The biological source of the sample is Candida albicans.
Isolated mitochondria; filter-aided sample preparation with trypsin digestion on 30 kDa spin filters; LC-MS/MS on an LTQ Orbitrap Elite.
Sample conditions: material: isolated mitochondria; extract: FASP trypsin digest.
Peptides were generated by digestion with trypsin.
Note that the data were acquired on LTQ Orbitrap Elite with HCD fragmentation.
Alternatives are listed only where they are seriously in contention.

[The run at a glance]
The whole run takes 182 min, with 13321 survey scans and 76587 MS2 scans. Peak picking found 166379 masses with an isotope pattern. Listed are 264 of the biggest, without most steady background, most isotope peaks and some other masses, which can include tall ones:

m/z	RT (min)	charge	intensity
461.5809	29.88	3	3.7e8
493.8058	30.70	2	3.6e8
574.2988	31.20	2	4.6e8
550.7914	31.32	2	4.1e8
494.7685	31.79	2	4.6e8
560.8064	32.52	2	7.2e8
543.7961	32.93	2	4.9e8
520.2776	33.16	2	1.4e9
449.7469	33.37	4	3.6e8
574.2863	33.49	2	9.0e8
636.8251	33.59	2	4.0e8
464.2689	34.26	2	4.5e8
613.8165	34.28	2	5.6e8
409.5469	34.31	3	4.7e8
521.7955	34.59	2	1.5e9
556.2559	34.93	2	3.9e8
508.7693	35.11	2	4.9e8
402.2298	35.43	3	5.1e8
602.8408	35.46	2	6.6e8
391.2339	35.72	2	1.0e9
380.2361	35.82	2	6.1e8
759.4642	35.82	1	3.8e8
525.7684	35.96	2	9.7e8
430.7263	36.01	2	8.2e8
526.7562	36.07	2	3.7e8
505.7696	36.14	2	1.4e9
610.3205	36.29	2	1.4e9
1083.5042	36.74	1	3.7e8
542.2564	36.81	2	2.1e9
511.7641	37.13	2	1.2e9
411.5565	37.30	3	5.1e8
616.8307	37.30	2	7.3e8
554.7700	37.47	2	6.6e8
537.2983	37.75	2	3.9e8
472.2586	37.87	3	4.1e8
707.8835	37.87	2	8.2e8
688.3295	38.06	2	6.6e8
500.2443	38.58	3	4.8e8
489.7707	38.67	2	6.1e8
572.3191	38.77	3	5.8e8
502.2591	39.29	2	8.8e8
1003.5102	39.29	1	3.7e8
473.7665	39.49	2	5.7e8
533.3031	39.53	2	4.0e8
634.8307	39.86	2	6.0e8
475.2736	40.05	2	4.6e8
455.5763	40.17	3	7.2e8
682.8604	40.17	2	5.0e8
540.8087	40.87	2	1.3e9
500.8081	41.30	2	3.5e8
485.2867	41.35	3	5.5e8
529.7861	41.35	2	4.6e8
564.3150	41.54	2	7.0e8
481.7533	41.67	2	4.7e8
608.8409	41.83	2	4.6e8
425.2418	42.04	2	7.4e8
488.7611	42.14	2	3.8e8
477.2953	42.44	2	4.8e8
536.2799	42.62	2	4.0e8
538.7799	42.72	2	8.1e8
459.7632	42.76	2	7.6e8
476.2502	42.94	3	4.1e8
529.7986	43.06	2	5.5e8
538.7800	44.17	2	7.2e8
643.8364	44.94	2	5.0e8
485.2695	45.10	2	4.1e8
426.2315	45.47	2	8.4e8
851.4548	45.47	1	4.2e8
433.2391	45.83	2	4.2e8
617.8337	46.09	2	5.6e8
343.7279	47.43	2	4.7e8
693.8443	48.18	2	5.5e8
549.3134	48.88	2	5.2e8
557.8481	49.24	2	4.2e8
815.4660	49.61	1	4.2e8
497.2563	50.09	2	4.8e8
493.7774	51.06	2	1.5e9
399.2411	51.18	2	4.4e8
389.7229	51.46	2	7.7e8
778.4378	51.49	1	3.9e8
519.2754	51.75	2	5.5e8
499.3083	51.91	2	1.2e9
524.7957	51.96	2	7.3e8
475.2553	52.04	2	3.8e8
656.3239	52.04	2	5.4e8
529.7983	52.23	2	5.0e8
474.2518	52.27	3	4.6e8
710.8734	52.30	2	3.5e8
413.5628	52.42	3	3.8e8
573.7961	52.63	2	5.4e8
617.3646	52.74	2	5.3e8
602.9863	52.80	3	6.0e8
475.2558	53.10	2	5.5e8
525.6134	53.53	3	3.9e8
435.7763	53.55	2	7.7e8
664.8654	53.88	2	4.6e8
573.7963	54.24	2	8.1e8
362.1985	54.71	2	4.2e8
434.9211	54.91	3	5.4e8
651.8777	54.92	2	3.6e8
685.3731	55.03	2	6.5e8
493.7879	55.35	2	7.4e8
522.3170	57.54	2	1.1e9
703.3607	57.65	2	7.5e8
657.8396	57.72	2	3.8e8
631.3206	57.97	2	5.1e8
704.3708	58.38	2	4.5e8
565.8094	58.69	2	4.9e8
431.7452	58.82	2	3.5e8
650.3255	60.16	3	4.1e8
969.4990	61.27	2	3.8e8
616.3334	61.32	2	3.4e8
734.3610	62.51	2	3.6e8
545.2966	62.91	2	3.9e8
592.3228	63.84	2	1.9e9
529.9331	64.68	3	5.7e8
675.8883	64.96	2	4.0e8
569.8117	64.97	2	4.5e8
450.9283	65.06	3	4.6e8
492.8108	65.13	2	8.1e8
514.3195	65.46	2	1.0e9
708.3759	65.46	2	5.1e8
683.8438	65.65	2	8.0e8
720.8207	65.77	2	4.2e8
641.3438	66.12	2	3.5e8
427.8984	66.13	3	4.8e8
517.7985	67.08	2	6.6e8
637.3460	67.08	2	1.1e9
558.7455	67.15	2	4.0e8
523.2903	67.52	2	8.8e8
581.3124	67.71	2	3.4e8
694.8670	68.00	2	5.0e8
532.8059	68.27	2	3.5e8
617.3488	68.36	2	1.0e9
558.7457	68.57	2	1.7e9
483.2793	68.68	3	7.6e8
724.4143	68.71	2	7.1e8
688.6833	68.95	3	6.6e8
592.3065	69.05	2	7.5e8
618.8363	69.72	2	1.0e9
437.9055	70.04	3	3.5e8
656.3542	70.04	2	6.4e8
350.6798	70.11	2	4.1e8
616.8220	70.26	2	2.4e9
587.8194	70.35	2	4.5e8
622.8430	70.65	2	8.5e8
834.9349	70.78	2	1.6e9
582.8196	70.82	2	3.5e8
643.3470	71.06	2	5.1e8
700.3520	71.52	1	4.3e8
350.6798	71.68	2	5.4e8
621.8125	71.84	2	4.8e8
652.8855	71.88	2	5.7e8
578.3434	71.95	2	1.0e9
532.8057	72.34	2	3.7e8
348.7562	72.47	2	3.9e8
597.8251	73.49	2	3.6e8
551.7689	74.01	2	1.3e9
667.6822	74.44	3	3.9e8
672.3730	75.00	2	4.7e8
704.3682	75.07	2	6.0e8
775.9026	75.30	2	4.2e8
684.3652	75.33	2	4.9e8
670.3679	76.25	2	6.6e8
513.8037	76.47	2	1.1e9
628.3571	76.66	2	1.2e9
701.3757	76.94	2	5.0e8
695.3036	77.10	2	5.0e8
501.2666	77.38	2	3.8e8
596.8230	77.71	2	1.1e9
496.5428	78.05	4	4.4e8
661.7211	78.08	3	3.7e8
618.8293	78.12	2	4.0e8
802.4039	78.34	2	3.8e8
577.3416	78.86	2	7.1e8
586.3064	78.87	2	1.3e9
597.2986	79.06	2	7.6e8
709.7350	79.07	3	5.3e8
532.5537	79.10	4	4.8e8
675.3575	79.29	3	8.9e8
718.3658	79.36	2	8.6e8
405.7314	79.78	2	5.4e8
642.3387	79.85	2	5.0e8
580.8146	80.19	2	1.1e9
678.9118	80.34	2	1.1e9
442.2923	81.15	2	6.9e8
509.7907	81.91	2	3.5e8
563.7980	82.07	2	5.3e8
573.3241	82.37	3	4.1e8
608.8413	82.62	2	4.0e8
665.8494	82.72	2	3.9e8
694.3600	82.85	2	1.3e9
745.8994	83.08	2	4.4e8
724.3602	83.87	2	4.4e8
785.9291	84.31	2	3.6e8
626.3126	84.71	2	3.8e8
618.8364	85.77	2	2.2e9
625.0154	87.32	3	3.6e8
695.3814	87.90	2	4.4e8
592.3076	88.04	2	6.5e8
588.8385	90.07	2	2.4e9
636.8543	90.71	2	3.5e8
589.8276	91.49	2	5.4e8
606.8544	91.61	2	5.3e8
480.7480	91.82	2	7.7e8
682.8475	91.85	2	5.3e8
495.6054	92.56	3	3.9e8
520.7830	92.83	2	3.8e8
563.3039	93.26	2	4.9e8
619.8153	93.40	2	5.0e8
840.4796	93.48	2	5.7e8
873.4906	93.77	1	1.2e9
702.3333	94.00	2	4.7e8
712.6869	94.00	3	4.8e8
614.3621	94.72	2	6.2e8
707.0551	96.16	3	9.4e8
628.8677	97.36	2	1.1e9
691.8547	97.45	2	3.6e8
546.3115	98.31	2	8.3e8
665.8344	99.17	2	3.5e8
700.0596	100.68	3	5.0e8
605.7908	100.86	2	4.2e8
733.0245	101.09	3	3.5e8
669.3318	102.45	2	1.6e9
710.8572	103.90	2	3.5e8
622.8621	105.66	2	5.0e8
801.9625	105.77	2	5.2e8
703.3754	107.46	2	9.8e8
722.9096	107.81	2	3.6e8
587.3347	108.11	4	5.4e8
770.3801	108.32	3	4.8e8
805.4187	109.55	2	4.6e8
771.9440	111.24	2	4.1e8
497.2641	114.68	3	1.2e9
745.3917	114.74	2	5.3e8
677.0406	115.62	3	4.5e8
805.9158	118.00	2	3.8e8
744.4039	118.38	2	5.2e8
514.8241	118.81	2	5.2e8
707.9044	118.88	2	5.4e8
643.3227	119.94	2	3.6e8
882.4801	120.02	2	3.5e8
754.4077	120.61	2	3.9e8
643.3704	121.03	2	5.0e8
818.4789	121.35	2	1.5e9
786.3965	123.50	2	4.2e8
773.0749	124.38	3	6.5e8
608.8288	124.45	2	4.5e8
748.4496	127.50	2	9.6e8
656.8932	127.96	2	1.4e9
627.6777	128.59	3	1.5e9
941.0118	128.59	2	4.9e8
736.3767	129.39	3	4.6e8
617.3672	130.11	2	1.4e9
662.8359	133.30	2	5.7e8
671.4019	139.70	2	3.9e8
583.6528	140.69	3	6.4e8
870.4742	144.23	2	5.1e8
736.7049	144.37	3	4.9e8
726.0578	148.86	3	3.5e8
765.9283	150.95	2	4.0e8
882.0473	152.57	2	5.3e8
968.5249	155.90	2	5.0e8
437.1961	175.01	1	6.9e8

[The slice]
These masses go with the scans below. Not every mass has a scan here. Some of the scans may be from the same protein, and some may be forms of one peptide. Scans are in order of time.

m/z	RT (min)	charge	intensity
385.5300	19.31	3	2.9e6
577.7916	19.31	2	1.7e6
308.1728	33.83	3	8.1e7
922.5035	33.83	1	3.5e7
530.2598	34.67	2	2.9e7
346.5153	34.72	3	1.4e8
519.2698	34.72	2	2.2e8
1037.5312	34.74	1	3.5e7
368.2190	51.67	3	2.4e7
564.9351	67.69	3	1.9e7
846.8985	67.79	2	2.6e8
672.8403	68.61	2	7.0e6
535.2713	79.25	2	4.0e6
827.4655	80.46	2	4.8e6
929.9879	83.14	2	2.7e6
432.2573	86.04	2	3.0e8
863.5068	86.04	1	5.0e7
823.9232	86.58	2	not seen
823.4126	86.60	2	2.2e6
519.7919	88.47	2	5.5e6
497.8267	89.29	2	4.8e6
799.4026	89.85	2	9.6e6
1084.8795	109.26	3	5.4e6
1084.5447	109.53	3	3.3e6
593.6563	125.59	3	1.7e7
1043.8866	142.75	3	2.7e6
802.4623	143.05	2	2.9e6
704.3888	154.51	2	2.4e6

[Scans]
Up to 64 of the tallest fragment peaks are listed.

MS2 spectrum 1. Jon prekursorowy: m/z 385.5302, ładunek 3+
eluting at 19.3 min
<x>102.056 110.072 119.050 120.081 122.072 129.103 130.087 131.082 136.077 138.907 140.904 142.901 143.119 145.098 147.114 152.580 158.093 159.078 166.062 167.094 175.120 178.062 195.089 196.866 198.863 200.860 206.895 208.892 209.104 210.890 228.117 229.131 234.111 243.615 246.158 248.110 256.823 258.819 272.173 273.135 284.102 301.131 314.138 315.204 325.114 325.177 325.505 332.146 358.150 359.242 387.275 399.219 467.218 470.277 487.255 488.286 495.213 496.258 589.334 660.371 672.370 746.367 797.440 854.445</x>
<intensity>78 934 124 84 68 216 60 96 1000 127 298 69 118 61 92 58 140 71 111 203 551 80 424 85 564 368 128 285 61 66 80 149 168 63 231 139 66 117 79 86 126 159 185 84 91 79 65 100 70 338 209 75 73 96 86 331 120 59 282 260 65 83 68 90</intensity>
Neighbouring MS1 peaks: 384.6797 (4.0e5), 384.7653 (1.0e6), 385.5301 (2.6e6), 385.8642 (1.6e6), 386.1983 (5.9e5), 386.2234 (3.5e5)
ID: YHGHATEIAR
Certainty: 0.99
Lower-ranked matches: -
Source protein: Sphinganine kinase (LCB4, Q5A3L3)
Peak identities: immonium E (102.056) | immonium H (110.072) | immonium Y (136.077) | y1-NH3 (158.093) | internal HG-CO (167.094) | y1 (175.120) | internal HG (195.089) | internal HA (209.104) | y2-NH3 (229.131) | y2 (246.158) | b4²⁺ (248.110) | a2 (273.135) | b2 (301.131) | internal HGH (332.146) | b3 (358.150) | y3 (359.242) | y7²⁺ (399.219) | a4 (467.218) | y4-H2O (470.277) | y9-H2O²⁺ (487.255) | y4 (488.286) | b4 (495.213) | y9²⁺ (496.258) | y5 (589.334) | y6 (660.371) | y8 (854.445)

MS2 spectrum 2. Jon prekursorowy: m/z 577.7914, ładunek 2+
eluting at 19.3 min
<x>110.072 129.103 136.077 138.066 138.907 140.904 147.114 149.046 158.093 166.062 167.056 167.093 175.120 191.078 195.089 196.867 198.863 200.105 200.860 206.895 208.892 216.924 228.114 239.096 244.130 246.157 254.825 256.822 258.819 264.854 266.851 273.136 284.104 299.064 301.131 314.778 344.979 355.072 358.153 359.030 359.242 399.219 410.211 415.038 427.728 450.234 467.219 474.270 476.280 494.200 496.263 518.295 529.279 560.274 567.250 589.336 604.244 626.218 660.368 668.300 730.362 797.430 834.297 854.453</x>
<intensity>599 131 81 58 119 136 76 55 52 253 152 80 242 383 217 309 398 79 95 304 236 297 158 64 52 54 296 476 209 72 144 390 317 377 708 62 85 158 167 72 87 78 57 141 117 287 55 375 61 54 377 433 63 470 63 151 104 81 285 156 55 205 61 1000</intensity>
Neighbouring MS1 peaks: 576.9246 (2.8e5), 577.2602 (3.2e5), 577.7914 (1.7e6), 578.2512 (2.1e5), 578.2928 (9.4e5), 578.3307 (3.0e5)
The same neutral mass as scan 1, at another charge and at about the same time. The peaks in common include scan 1's y1, y2, y3, y5, y6, y7²⁺, y8 and y9²⁺.
ID: YHGHATEIAR
Certainty: 0.99
Lower-ranked matches: -
Source protein: Sphinganine kinase (LCB4, Q5A3L3)
Peak identities: immonium H (110.072) | immonium Y (136.077) | y1-NH3 (158.093) | y1 (175.120) | y2 (246.157) | a2 (273.136) | b2 (301.131) | b3 (358.153) | y3 (359.242) | y7²⁺ (399.219) | y8²⁺ (427.728) | y9²⁺ (496.263) | y5 (589.336) | y6 (660.368) | y7 (797.430) | y8 (854.453)

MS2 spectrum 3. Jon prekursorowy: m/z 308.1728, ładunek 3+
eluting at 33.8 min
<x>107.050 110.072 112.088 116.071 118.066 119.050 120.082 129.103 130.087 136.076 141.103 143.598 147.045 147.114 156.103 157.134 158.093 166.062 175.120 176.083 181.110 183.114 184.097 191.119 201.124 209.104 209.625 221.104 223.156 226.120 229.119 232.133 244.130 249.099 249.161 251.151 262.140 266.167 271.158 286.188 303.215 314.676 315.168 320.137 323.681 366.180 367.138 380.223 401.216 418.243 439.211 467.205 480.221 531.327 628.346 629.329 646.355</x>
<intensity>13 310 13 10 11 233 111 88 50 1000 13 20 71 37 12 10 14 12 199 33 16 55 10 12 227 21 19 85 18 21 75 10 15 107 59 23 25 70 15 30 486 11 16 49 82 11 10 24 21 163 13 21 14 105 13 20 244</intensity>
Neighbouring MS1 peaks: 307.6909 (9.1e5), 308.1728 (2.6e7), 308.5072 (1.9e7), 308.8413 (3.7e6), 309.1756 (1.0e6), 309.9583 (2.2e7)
ID: YIDLDKR
Certainty: 0.99
Lower-ranked matches: -
Source protein: F1F0 ATP synthase subunit i (ATP18, A0A1D8PG50)
Peak identities: immonium R-NH3 (112.088) | immonium Y (136.076) | y2-NH3²⁺ (143.598) | y1-NH3 (158.093) | y1 (175.120) | internal ID-CO (201.124) | y3²⁺ (209.625) | internal ID (229.119) | internal DK (244.130) | a2 (249.161) | y4²⁺ (266.167) | y2-NH3 (286.188) | y2 (303.215) | y5-H2O²⁺ (314.676) | y5-NH3²⁺ (315.168) | y5²⁺ (323.681) | y6²⁺ (380.223) | y3-NH3 (401.216) | y3 (418.243) | y4 (531.327) | y5-H2O (628.346) | y5-NH3 (629.329) | y5 (646.355)

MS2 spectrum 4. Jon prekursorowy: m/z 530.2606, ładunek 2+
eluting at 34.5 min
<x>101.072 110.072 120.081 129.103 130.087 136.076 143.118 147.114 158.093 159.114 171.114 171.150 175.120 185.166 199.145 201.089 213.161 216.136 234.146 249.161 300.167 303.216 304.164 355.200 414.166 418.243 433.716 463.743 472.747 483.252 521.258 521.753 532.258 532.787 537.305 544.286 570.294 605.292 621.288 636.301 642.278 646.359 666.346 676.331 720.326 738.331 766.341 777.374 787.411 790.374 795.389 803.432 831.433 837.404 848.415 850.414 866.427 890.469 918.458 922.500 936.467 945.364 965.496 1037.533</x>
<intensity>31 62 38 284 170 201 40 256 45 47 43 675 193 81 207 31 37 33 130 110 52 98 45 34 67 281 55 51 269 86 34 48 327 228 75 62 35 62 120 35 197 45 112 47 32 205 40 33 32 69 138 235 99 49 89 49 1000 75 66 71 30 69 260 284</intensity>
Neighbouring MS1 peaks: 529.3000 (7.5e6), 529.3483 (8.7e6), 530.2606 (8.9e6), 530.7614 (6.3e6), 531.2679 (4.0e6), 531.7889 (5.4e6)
ID: unknown

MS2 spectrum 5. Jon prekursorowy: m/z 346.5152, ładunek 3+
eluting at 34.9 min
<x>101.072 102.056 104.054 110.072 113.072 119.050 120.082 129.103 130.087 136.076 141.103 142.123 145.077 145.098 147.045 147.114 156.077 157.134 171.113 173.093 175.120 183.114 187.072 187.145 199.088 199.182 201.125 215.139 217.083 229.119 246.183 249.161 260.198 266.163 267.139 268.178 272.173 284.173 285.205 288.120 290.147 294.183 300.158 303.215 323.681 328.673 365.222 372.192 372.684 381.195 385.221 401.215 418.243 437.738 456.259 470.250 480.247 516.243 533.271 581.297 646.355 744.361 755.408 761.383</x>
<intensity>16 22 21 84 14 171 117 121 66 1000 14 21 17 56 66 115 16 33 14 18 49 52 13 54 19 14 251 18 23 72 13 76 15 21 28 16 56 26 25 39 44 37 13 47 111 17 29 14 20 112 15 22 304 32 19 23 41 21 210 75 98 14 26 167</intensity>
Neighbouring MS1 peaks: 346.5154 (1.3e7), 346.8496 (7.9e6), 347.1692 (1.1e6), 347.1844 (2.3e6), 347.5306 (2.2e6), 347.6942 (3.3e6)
Relative to scan 3, the neutral mass is about 115.03 Da heavier. Moved by the same mass, divided by the ion's charge: that scan's y1 to 290.147 (y2 here), y2 to 418.243 (y3 here), y3 to 533.271 (y4 here), y3²⁺ to 267.139 (y4²⁺ here), y4 to 646.355 (y5 here).
ID: YIDLDKRD
Certainty: 0.99
Lower-ranked matches: -
Source protein: F1F0 ATP synthase subunit i (ATP18, A0A1D8PG50)
Peak identities: immonium Y (136.076) | internal ID-CO (201.125) | internal ID (229.119) | a2 (249.161) | y4²⁺ (267.139) | internal KR (285.205) | y2 (290.147) | y5²⁺ (323.681) | y6-H2O²⁺ (372.192) | y6-NH3²⁺ (372.684) | y6²⁺ (381.195) | y3-NH3 (401.215) | y3 (418.243) | y7²⁺ (437.738) | y4-NH3 (516.243) | y4 (533.271) | y5 (646.355) | y6-NH3 (744.361) | y6 (761.383)

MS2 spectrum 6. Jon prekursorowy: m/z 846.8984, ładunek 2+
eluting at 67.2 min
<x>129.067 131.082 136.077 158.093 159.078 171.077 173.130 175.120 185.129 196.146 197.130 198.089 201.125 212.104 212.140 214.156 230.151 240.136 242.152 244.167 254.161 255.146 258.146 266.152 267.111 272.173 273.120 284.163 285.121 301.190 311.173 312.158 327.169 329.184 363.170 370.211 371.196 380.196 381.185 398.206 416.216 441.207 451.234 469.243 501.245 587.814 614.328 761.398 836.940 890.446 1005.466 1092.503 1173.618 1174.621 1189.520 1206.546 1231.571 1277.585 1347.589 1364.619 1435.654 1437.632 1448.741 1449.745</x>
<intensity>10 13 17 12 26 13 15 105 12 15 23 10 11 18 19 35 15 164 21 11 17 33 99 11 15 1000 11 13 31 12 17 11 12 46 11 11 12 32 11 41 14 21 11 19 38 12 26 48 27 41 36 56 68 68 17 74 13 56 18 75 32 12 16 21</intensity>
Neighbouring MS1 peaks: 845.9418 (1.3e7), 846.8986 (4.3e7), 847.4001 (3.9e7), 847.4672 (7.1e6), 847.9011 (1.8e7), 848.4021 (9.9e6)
ID: GSIASANSDEFINDPR
Certainty: 0.99
Lower-ranked matches: -
Source protein: F1F0 ATP synthase subunit i (ATP18, A0A1D8PG50)
Peak identities: internal AS-CO (131.082) | y1-NH3 (158.093) | internal AS (159.078) | internal SI-CO (173.130) | y1 (175.120) | internal IA (185.129) | internal SI (201.125) | a3 (230.151) | b3-H2O (240.136) | y2-H2O (254.161) | y2-NH3 (255.146) | b3 (258.146) | y2 (272.173) | internal SAN (273.120) | a4 (301.190) | b4-H2O (311.173) | b4 (329.184) | b5-H2O (398.206) | b5 (416.216) | b6-H2O (469.243) | y4 (501.245) | y5 (614.328) | y6 (761.398) | y7 (890.446) | y8 (1005.466) | y9 (1092.503) | y10-NH3 (1189.520) | y10 (1206.546) | y11 (1277.585) | y12-NH3 (1347.589) | y12 (1364.619) | y13 (1435.654)

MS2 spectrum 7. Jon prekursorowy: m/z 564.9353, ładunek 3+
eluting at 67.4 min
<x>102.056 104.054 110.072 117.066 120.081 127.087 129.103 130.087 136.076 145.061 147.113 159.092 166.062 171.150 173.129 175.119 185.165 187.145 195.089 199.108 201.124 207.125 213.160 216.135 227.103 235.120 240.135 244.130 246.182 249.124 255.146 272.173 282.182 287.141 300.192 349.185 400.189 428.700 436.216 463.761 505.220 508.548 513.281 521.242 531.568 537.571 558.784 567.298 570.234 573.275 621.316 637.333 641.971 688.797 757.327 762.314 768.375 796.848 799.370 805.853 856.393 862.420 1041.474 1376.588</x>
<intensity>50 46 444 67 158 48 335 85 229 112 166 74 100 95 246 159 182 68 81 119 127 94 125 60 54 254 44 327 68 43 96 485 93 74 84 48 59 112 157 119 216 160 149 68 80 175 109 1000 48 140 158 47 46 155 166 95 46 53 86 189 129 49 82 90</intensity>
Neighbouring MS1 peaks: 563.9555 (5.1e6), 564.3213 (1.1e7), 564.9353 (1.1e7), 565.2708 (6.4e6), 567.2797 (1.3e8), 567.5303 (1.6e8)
ID: GSIASANSDEFINDPR
Certainty: 0.60
Lower-ranked matches: -
Source protein: F1F0 ATP synthase subunit i (ATP18, A0A1D8PG50), if the peptide is right
Peak identities: immonium E (102.056) | a2 (117.066) | immonium F (120.081) | b2 (145.061) | y1 (175.119) | b3-H2O (240.135) | y2-NH3 (255.146) | y2 (272.173)

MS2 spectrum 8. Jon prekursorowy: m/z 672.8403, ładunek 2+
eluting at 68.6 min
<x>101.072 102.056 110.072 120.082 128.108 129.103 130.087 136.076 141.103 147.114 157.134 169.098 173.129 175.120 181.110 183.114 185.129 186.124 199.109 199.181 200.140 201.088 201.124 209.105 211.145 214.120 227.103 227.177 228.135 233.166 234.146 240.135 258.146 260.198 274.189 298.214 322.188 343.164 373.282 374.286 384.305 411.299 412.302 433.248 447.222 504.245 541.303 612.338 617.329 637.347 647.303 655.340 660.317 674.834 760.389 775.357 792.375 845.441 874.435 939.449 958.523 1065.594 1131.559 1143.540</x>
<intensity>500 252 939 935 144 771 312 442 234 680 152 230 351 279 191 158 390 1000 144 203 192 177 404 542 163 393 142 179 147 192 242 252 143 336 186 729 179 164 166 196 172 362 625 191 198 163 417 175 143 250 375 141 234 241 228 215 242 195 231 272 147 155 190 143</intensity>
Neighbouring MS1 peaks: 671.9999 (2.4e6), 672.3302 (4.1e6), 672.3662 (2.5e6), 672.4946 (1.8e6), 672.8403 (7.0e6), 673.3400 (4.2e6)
ID: NVEELIAEGNEK
Certainty: 0.99
Lower-ranked matches: -
Source protein: Ribosomal protein P2A (RPP2A, A0A1D8PTS0)
Peak identities: immonium E (102.056) | y1-H2O (129.103) | y1-NH3 (130.087) | y1 (147.114) | a2 (186.124) | b2 (214.120) | y2-H2O (258.146) | b3 (343.164) | y4 (447.222) | y6 (647.303) | y7 (760.389) | y10 (1131.559)

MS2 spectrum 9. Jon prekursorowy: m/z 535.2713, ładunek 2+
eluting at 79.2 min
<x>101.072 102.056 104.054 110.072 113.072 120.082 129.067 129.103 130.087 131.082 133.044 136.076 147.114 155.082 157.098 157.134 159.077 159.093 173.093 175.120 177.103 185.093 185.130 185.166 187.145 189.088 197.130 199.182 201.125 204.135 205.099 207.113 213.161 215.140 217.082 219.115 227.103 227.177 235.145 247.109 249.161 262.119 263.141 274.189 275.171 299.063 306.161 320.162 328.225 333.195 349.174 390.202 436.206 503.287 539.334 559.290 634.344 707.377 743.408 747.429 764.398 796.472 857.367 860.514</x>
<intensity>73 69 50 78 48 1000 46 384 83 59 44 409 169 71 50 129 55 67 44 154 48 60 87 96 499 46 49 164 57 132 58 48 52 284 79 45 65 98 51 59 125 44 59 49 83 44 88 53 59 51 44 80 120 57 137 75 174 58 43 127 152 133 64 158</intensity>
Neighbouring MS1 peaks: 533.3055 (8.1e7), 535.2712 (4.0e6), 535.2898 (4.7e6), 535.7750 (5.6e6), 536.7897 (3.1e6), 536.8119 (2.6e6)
ID: GTFGGFIDAGK
Certainty: 0.99
Lower-ranked matches: -
Source protein: Mitochondrial thiamine pyrophosphate carrier 1 (LEU5, A0A1D8PG00)
Peak identities: immonium F (120.082) | y1-H2O (129.103) | y1-NH3 (130.087) | a2 (131.082) | y1 (147.114) | b2 (159.077) | y2 (204.135) | internal FGG (262.119) | y3 (275.171) | y4 (390.202) | y5 (503.287) | y7 (707.377) | y8 (764.398)

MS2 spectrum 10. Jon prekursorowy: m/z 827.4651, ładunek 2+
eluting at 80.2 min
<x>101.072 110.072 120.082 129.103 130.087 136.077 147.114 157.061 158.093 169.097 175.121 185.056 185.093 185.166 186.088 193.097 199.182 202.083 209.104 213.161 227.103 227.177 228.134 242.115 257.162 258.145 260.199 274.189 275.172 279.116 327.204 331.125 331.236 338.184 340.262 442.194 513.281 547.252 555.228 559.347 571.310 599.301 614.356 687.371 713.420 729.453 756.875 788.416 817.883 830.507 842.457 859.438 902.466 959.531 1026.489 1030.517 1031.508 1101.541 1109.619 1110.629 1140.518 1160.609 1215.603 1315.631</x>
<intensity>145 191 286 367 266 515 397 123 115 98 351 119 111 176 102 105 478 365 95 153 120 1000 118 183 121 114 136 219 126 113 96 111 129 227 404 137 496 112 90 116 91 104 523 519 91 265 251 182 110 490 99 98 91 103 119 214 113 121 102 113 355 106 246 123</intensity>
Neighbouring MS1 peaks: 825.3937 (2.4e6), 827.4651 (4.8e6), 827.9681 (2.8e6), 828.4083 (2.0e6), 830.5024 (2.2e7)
ID: LLLVNAGNATPSAADVK
Certainty: 0.99
Lower-ranked matches: -
Source protein: Ribosomal protein P2A (RPP2A, A0A1D8PTS0)
Peak identities: y1-H2O (129.103) | y1-NH3 (130.087) | y1 (147.114) | a2 (199.182) | b2 (227.177) | internal LVN (327.204) | b3 (340.262) | internal PSAAD (442.194) | y13-H2O²⁺ (599.301) | y7 (687.371) | y8 (788.416) | y11 (1030.517) | y13 (1215.603)

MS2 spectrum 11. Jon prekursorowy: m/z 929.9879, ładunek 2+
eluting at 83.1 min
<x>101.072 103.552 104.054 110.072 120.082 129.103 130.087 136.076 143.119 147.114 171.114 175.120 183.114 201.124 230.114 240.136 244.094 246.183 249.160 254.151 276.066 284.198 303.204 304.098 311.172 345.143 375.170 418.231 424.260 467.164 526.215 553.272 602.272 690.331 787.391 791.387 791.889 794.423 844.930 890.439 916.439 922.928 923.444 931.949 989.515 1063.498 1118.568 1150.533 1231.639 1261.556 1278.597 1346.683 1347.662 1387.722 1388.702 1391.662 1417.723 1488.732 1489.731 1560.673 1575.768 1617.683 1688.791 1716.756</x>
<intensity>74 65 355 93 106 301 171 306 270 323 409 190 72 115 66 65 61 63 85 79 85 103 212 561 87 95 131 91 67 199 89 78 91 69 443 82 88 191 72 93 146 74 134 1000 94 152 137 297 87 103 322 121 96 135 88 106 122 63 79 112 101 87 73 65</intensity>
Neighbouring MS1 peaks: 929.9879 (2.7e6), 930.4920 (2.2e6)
ID: AVLSAADIEVEEEKVEK
Certainty: 0.98
Lower-ranked matches: -
Source protein: Ribosomal protein P2A (RPP2A, A0A1D8PTS0)
Peak identities: y1-H2O (129.103) | y1-NH3 (130.087) | a2 (143.119) | y1 (147.114) | b2 (171.114) | internal SAA (230.114) | b3 (284.198) | internal SAAD (345.143) | b5-H2O (424.260) | y15²⁺ (844.930) | y7 (890.439) | y8 (989.515) | y9 (1118.568) | y10 (1231.639) | y11 (1346.683) | y12 (1417.723) | y13 (1488.732) | y13+i (1489.731) | y14 (1575.768)

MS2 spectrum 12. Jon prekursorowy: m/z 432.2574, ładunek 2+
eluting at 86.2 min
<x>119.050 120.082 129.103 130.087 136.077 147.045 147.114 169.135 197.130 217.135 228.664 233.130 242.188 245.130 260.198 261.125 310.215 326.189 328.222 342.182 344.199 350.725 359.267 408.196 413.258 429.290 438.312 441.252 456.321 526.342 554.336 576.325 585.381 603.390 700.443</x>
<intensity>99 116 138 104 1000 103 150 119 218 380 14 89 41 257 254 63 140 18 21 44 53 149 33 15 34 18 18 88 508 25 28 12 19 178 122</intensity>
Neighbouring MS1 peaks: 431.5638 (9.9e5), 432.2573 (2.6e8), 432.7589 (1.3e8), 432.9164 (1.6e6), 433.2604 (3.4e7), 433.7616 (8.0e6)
ID: YPFPVLK
Certainty: 0.99
Lower-ranked matches: -
Source protein: F1F0 ATP synthase subunit i (ATP18, A0A1D8PG50)
Peak identities: immonium F (120.082) | y1-H2O (129.103) | y1-NH3 (130.087) | immonium Y (136.077) | y1 (147.114) | internal PV-CO (169.135) | internal PV (197.130) | internal PF-CO (217.135) | y4²⁺ (228.664) | a2 (233.130) | y2-H2O (242.188) | internal PF (245.130) | y2 (260.198) | b2 (261.125) | internal PVL (310.215) | internal PFP (342.182) | internal FPV (344.199) | y6²⁺ (350.725) | y3 (359.267) | b3 (408.196) | y4-H2O (438.312) | internal PFPV (441.252) | y4 (456.321) | internal PFPVL (554.336) | y5 (603.390) | y6 (700.443)

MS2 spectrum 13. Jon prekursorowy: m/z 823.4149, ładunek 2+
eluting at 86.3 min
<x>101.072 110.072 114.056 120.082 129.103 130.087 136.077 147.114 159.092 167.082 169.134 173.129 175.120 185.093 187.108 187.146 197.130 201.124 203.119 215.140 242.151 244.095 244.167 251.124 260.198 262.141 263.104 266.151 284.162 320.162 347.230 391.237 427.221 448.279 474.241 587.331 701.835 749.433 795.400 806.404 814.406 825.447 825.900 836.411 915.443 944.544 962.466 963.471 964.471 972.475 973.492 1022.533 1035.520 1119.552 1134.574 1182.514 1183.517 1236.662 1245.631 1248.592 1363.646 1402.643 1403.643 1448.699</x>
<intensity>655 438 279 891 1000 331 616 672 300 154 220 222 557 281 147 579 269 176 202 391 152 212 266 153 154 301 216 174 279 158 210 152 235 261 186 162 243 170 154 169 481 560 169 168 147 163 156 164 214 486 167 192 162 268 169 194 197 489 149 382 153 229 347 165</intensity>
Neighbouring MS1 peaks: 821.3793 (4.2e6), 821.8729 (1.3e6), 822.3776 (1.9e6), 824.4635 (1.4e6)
ID: VPSIEFGTPEQDAVR at M+1
Certainty: 0.90
Lower-ranked matches: -
Source protein: CCA tRNA nucleotidyltransferase, mitochondrial (CAALFM_C400880WA, A0A1D8PL79)
Peak identities: immonium Q (101.072) | immonium F (120.082) | a2 (169.134) | y1 (175.120) | b2 (197.130) | b3-H2O (266.151) | b3 (284.162) | internal PSIE (427.221) | y7 (814.406) | y8 (915.443) | y9 (972.475) | y10 (1119.552) | y11 (1248.592) | y13 (1448.699)

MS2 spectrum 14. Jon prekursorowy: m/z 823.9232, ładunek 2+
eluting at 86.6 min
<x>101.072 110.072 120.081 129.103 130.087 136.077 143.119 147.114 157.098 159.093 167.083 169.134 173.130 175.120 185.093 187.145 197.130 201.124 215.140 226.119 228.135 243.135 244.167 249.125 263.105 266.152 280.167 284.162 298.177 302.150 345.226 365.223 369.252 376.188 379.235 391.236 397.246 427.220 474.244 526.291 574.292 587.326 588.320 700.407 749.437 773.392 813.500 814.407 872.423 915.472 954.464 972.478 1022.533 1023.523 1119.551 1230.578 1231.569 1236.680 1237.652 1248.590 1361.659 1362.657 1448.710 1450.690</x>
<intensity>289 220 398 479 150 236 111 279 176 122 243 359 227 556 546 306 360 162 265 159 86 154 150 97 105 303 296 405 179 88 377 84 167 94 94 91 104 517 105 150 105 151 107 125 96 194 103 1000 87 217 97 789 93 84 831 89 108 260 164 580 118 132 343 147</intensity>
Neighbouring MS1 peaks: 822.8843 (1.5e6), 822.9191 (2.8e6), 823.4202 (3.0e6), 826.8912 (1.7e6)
ID: VPSIEFGTPEQDAVR at M+2
Certainty: 0.99
Lower-ranked matches: -
Source protein: CCA tRNA nucleotidyltransferase, mitochondrial (CAALFM_C400880WA, A0A1D8PL79)
Peak identities: immonium Q (101.072) | immonium F (120.081) | internal PS-CO (157.098) | internal PS-H2O (167.083) | a2 (169.134) | internal SI-CO (173.130) | y1 (175.120) | internal PS (185.093) | b2 (197.130) | internal SI (201.124) | internal IE-CO (215.140) | internal IE (243.135) | b3-H2O (266.152) | internal PSI-H2O (280.167) | b3 (284.162) | internal PSI (298.177) | y3 (345.226) | a4 (369.252) | b4-H2O (379.235) | b4 (397.246) | internal PSIE (427.220) | b5 (526.291) | internal PSIEF (574.292) | y5 (588.320) | y14²⁺ (773.392) | y7 (814.407) | y9-H2O (954.464) | y9 (972.478) | y10 (1119.551) | y11-H2O (1230.578) | y11-NH3 (1231.569) | y11 (1248.590) | y13 (1448.710)

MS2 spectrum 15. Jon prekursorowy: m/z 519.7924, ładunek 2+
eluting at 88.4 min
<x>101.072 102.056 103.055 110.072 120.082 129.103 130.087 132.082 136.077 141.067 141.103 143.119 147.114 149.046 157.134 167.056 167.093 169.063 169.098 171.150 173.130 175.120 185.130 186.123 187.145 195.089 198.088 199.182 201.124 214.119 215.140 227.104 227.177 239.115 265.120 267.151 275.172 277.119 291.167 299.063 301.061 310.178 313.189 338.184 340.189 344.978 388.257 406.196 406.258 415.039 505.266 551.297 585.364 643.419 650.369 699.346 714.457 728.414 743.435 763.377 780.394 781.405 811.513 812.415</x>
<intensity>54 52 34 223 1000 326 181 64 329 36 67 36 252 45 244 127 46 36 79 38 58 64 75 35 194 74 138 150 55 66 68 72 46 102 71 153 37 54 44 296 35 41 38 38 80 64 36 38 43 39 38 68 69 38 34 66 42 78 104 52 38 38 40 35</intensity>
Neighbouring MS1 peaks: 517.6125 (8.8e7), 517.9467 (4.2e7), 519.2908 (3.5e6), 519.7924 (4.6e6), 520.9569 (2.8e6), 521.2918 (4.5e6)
ID: FFSAPELVK at M+1
Certainty: 0.40
Lower-ranked matches: -
Source protein: CCA tRNA nucleotidyltransferase, mitochondrial (CAALFM_C400880WA, A0A1D8PL79), if the peptide is right
Peak identities: immonium E (102.056) | immonium F (120.082) | y1-H2O (129.103) | y1-NH3 (130.087) | y1 (147.114) | a2 (267.151) | internal PEL (340.189) | y5 (585.364) | y7 (743.435)

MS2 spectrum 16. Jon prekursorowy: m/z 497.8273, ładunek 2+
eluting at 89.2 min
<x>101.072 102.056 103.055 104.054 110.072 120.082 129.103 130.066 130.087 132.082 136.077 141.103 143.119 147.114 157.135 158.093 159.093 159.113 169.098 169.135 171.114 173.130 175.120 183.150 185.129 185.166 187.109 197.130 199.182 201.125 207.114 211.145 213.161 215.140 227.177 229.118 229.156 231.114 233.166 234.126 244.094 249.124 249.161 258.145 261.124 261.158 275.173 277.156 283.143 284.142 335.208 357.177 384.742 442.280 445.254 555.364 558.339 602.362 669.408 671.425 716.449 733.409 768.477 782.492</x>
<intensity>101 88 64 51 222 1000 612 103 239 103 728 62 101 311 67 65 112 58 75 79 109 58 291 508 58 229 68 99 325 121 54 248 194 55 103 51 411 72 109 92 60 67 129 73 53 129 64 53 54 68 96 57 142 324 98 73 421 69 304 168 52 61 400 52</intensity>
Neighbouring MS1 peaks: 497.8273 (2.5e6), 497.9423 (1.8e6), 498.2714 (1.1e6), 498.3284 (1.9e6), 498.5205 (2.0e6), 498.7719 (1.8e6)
ID: ILPILQAAR
Certainty: 0.90
Lower-ranked matches: -
Source protein: Sphinganine kinase (LCB4, Q5A3L3)
Peak identities: immonium Q (101.072) | y1-NH3 (158.093) | y1 (175.120) | a2 (199.182) | b2 (227.177) | y7²⁺ (384.742) | y4 (445.254) | y5 (558.339) | y6 (671.425) | y7 (768.477)

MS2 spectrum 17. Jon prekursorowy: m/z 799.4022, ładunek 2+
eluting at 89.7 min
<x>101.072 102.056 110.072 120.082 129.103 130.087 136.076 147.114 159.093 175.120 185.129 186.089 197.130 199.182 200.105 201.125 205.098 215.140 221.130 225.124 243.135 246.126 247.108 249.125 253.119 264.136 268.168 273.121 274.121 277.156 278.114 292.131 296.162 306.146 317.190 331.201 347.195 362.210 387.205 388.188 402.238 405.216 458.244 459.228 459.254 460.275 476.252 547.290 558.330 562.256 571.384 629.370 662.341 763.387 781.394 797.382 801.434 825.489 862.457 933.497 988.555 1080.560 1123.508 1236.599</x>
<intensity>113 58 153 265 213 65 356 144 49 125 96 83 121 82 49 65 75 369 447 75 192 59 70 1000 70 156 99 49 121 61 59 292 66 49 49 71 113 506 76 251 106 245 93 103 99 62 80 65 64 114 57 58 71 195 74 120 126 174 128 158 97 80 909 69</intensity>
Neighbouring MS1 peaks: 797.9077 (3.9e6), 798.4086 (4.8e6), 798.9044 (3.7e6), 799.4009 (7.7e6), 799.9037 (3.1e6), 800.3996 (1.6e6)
ID: TFLIPNDSYETAAR
Certainty: 0.99
Lower-ranked matches: -
Source protein: Mitochondrial thiamine pyrophosphate carrier 1 (LEU5, A0A1D8PG00)
Peak identities: immonium E (102.056) | immonium F (120.082) | immonium Y (136.076) | y1 (175.120) | a2 (221.130) | b2 (249.125) | y3 (317.190) | b3 (362.210) | y5 (547.290) | y10²⁺ (562.256) | y7 (797.382) | y10 (1123.508) | y11 (1236.599)
Apparently also in the isolation window: ELANSFAVTSDIAEK [z=2] - y1 (147.114) | b2 (243.135) | y3 (347.195) | y6 (662.341) | y7 (763.387) | y8 (862.457) | y9 (933.497) | y10 (1080.560)

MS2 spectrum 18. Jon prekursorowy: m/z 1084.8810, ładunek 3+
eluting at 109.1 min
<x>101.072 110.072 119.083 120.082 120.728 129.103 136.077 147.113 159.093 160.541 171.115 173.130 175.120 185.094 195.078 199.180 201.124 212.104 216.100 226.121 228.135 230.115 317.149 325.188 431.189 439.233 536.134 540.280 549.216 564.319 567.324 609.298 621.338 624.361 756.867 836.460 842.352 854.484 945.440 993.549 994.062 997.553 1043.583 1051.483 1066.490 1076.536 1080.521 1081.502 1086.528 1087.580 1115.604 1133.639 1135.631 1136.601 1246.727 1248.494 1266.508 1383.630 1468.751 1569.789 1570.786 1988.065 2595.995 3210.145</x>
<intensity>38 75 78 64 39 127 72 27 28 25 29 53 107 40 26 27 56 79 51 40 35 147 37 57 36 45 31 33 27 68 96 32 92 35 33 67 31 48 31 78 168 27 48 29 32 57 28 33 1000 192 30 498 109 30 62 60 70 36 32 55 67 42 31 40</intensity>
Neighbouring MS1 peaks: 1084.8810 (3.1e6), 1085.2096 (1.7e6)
ID: TQSNSDSSSTGDVPNIN(+0.98)TSLIPSISKPVYSR
Certainty: 0.40
Lower-ranked matches: TQSNSDSSSTGDVPN(+0.98)INTSLIPSISKPVYSR (0.40); TQSNSDSSSTGDVPNINTSLIPSISKPVYSR at M+1 (0.10)
The 1 Da shift has two readings: isotope or deamidation.
Source protein: Mitochondrial thiamine pyrophosphate carrier 1 (LEU5, A0A1D8PG00)
Peak identities (first sequence): immonium Q (101.072) | immonium Y (136.077) | y1 (175.120) | b2-H2O (212.104) | b2 (230.115) | b3 (317.149) | internal PNI (325.188) | b4 (431.189) | y10²⁺ (567.324) | y5 (621.338) | y7 (836.460) | y18²⁺ (994.062) | y19²⁺ (1043.583) | y10-H2O (1115.604) | y10 (1133.639) | y11 (1246.727) | b13-H2O (1248.494) | b13 (1266.508) | y28²⁺ (1468.751)

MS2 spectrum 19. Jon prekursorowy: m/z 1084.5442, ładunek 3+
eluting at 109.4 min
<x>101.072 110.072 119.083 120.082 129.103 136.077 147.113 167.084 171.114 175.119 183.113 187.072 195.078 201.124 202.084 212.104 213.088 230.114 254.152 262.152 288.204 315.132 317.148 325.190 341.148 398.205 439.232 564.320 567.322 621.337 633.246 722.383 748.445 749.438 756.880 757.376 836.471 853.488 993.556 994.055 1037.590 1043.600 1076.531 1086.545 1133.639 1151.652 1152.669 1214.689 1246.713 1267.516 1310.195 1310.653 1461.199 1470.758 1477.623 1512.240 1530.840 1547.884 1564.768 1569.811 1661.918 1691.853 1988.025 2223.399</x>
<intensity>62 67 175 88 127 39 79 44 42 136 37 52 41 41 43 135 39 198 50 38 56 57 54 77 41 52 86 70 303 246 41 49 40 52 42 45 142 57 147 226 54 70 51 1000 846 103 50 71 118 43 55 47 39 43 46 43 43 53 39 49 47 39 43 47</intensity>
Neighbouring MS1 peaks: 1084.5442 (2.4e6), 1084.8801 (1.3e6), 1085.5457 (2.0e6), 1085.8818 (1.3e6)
ID: TQSNSDSSSTGDVPNINTSLIPSISKPVYSR
Certainty: 0.90
Lower-ranked matches: -
Source protein: Mitochondrial thiamine pyrophosphate carrier 1 (LEU5, A0A1D8PG00)
Peak identities: immonium Q (101.072) | immonium Y (136.077) | y1 (175.119) | internal SL-H2O (183.113) | internal SL (201.124) | internal SN (202.084) | b2-H2O (212.104) | b2-NH3 (213.088) | b2 (230.114) | y2 (262.152) | b3 (317.148) | internal PNI (325.190) | internal PNIN (439.232) | y10²⁺ (567.322) | y5 (621.337) | b6 (633.246) | y6 (749.438) | y7 (836.471) | y18²⁺ (993.556) | y18²⁺+i (994.055) | y10 (1133.639) | y11 (1246.713) | y25²⁺ (1310.195) | b15 (1477.623) | y14-NH3 (1530.840) | y14 (1547.884) | y15 (1661.918)

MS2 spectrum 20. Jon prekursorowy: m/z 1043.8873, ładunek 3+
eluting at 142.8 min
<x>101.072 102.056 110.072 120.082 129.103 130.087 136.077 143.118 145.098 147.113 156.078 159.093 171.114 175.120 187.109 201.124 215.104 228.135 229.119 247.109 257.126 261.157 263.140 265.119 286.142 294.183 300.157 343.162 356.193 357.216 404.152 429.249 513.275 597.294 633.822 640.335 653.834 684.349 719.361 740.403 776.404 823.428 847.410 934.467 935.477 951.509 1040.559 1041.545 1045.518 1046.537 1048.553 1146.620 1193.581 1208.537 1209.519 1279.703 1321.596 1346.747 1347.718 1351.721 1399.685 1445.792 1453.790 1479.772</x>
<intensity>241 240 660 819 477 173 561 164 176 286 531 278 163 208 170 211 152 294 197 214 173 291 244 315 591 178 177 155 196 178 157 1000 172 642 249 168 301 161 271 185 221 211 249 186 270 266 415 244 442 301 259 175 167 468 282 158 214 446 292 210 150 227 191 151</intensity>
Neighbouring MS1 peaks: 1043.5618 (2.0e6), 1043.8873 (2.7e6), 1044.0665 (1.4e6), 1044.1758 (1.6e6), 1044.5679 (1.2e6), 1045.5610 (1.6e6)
ID: unassigned

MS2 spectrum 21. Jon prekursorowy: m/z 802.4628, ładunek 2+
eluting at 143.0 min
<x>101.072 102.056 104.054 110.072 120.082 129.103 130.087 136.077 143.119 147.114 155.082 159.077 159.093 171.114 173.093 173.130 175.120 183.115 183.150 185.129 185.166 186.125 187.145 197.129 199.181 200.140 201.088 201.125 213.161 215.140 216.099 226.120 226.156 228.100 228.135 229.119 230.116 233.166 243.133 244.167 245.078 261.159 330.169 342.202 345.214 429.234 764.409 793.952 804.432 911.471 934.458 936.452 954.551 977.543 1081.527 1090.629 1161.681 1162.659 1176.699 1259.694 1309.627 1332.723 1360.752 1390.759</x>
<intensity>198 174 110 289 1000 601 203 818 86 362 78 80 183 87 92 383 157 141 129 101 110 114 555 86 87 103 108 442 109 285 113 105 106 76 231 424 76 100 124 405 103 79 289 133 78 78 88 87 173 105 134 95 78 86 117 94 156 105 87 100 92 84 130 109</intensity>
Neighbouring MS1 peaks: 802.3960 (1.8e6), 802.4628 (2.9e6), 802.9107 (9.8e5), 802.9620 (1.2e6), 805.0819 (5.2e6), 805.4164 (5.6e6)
ID: no reliable match

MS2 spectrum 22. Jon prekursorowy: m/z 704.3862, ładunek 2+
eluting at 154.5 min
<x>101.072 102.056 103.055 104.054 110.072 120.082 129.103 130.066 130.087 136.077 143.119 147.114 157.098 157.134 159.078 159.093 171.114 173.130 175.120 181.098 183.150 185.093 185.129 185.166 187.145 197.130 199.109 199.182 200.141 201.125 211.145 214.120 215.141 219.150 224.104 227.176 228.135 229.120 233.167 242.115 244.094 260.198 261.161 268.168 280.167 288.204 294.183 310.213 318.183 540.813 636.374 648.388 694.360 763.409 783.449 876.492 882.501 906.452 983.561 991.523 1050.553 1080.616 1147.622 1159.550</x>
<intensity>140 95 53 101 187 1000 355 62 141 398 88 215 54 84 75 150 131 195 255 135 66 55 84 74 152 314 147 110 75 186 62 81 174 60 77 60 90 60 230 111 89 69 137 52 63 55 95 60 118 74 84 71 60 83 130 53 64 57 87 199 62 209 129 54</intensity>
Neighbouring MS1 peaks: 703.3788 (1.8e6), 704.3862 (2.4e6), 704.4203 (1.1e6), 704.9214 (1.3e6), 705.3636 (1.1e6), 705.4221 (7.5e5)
ID: LFGVDIDFVNLR
Certainty: 0.99
Lower-ranked matches: -
Source protein: CCA tRNA nucleotidyltransferase, mitochondrial (CAALFM_C400880WA, A0A1D8PL79)
Peak identities: immonium F (120.082) | y1 (175.120) | a2 (233.167) | b2 (261.161) | y2 (288.204) | b3 (318.183) | y5 (648.388) | y6 (763.409) | y7 (876.492) | y8 (991.523) | y10 (1147.622)
Apparently also in the isolation window: ITLPTVFGLTAFK [z=2] - y1 (147.114) | b2 (215.141) | y2 (294.183) | y6 (636.374) | y7 (783.449) | y9 (983.561) | y10 (1080.616)

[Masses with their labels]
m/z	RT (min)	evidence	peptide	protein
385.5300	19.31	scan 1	YHGHATEIAR	LCB4
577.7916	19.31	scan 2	YHGHATEIAR	LCB4
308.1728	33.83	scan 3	YIDLDKR	ATP18
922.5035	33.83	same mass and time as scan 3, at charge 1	YIDLDKR	ATP18
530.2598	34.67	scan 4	unknown	-
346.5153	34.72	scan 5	YIDLDKRD	ATP18
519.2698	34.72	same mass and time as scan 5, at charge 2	YIDLDKRD	ATP18
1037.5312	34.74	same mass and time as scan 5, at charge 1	YIDLDKRD	ATP18
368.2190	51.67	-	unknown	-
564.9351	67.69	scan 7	GSIASANSDEFINDPR (uncertain)	ATP18, if the peptide is right
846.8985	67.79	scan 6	GSIASANSDEFINDPR	ATP18
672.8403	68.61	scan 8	NVEELIAEGNEK	RPP2A
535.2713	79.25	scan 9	GTFGGFIDAGK	LEU5
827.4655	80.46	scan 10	LLLVNAGNATPSAADVK	RPP2A
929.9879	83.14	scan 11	AVLSAADIEVEEEKVEK	RPP2A
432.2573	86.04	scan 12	YPFPVLK	ATP18
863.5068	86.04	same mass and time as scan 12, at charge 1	YPFPVLK	ATP18
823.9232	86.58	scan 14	VPSIEFGTPEQDAVR at M+2	CCA tRNA nucleotidyltransferase, mitochondrial (A0A1D8PL79)
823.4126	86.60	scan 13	VPSIEFGTPEQDAVR at M+1	CCA tRNA nucleotidyltransferase, mitochondrial (A0A1D8PL79)
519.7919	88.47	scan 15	FFSAPELVK at M+1 (only a guess)	CCA tRNA nucleotidyltransferase, mitochondrial (A0A1D8PL79), if the peptide is right
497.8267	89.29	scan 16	ILPILQAAR	LCB4
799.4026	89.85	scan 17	TFLIPNDSYETAAR	LEU5
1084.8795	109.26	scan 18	TQSNSDSSSTGDVPNIN(+0.98)TSLIPSISKPVYSR (uncertain)	LEU5
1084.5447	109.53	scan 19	TQSNSDSSSTGDVPNINTSLIPSISKPVYSR	LEU5
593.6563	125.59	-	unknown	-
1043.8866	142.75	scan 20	unknown	-
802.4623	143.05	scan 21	unknown	-
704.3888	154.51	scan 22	LFGVDIDFVNLR	CCA tRNA nucleotidyltransferase, mitochondrial (A0A1D8PL79)

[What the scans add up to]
- Scans 1, 2 and 16: 2 peptides of Sphinganine kinase (LCB4, Q5A3L3). These scans cover residues 180-188 and 198-207 of its 530 residues.
- Scans 3, 5, 6 and 12: 4 peptides of F1F0 ATP synthase subunit i (ATP18, A0A1D8PG50). These scans cover residues 7-13, 32-47 and 57-64 of its 64 residues. Scan 7 may belong here too.
- Scans 8, 10 and 11: 3 peptides of Ribosomal protein P2A (RPP2A, A0A1D8PTS0). These scans cover residues 8-41 and 50-61 of its 108 residues.
- Scans 9, 17, 18 and 19: 3 peptides of Mitochondrial thiamine pyrophosphate carrier 1 (LEU5, A0A1D8PG00). These scans cover residues 2-32, 101-111 and 149-162 of its 408 residues.
- Scans 13, 14 and 22: 2 peptides of CCA tRNA nucleotidyltransferase, mitochondrial (CAALFM_C400880WA, A0A1D8PL79). These scans cover residues 110-121 and 131-145 of its 531 residues. Scan 15 may belong here too.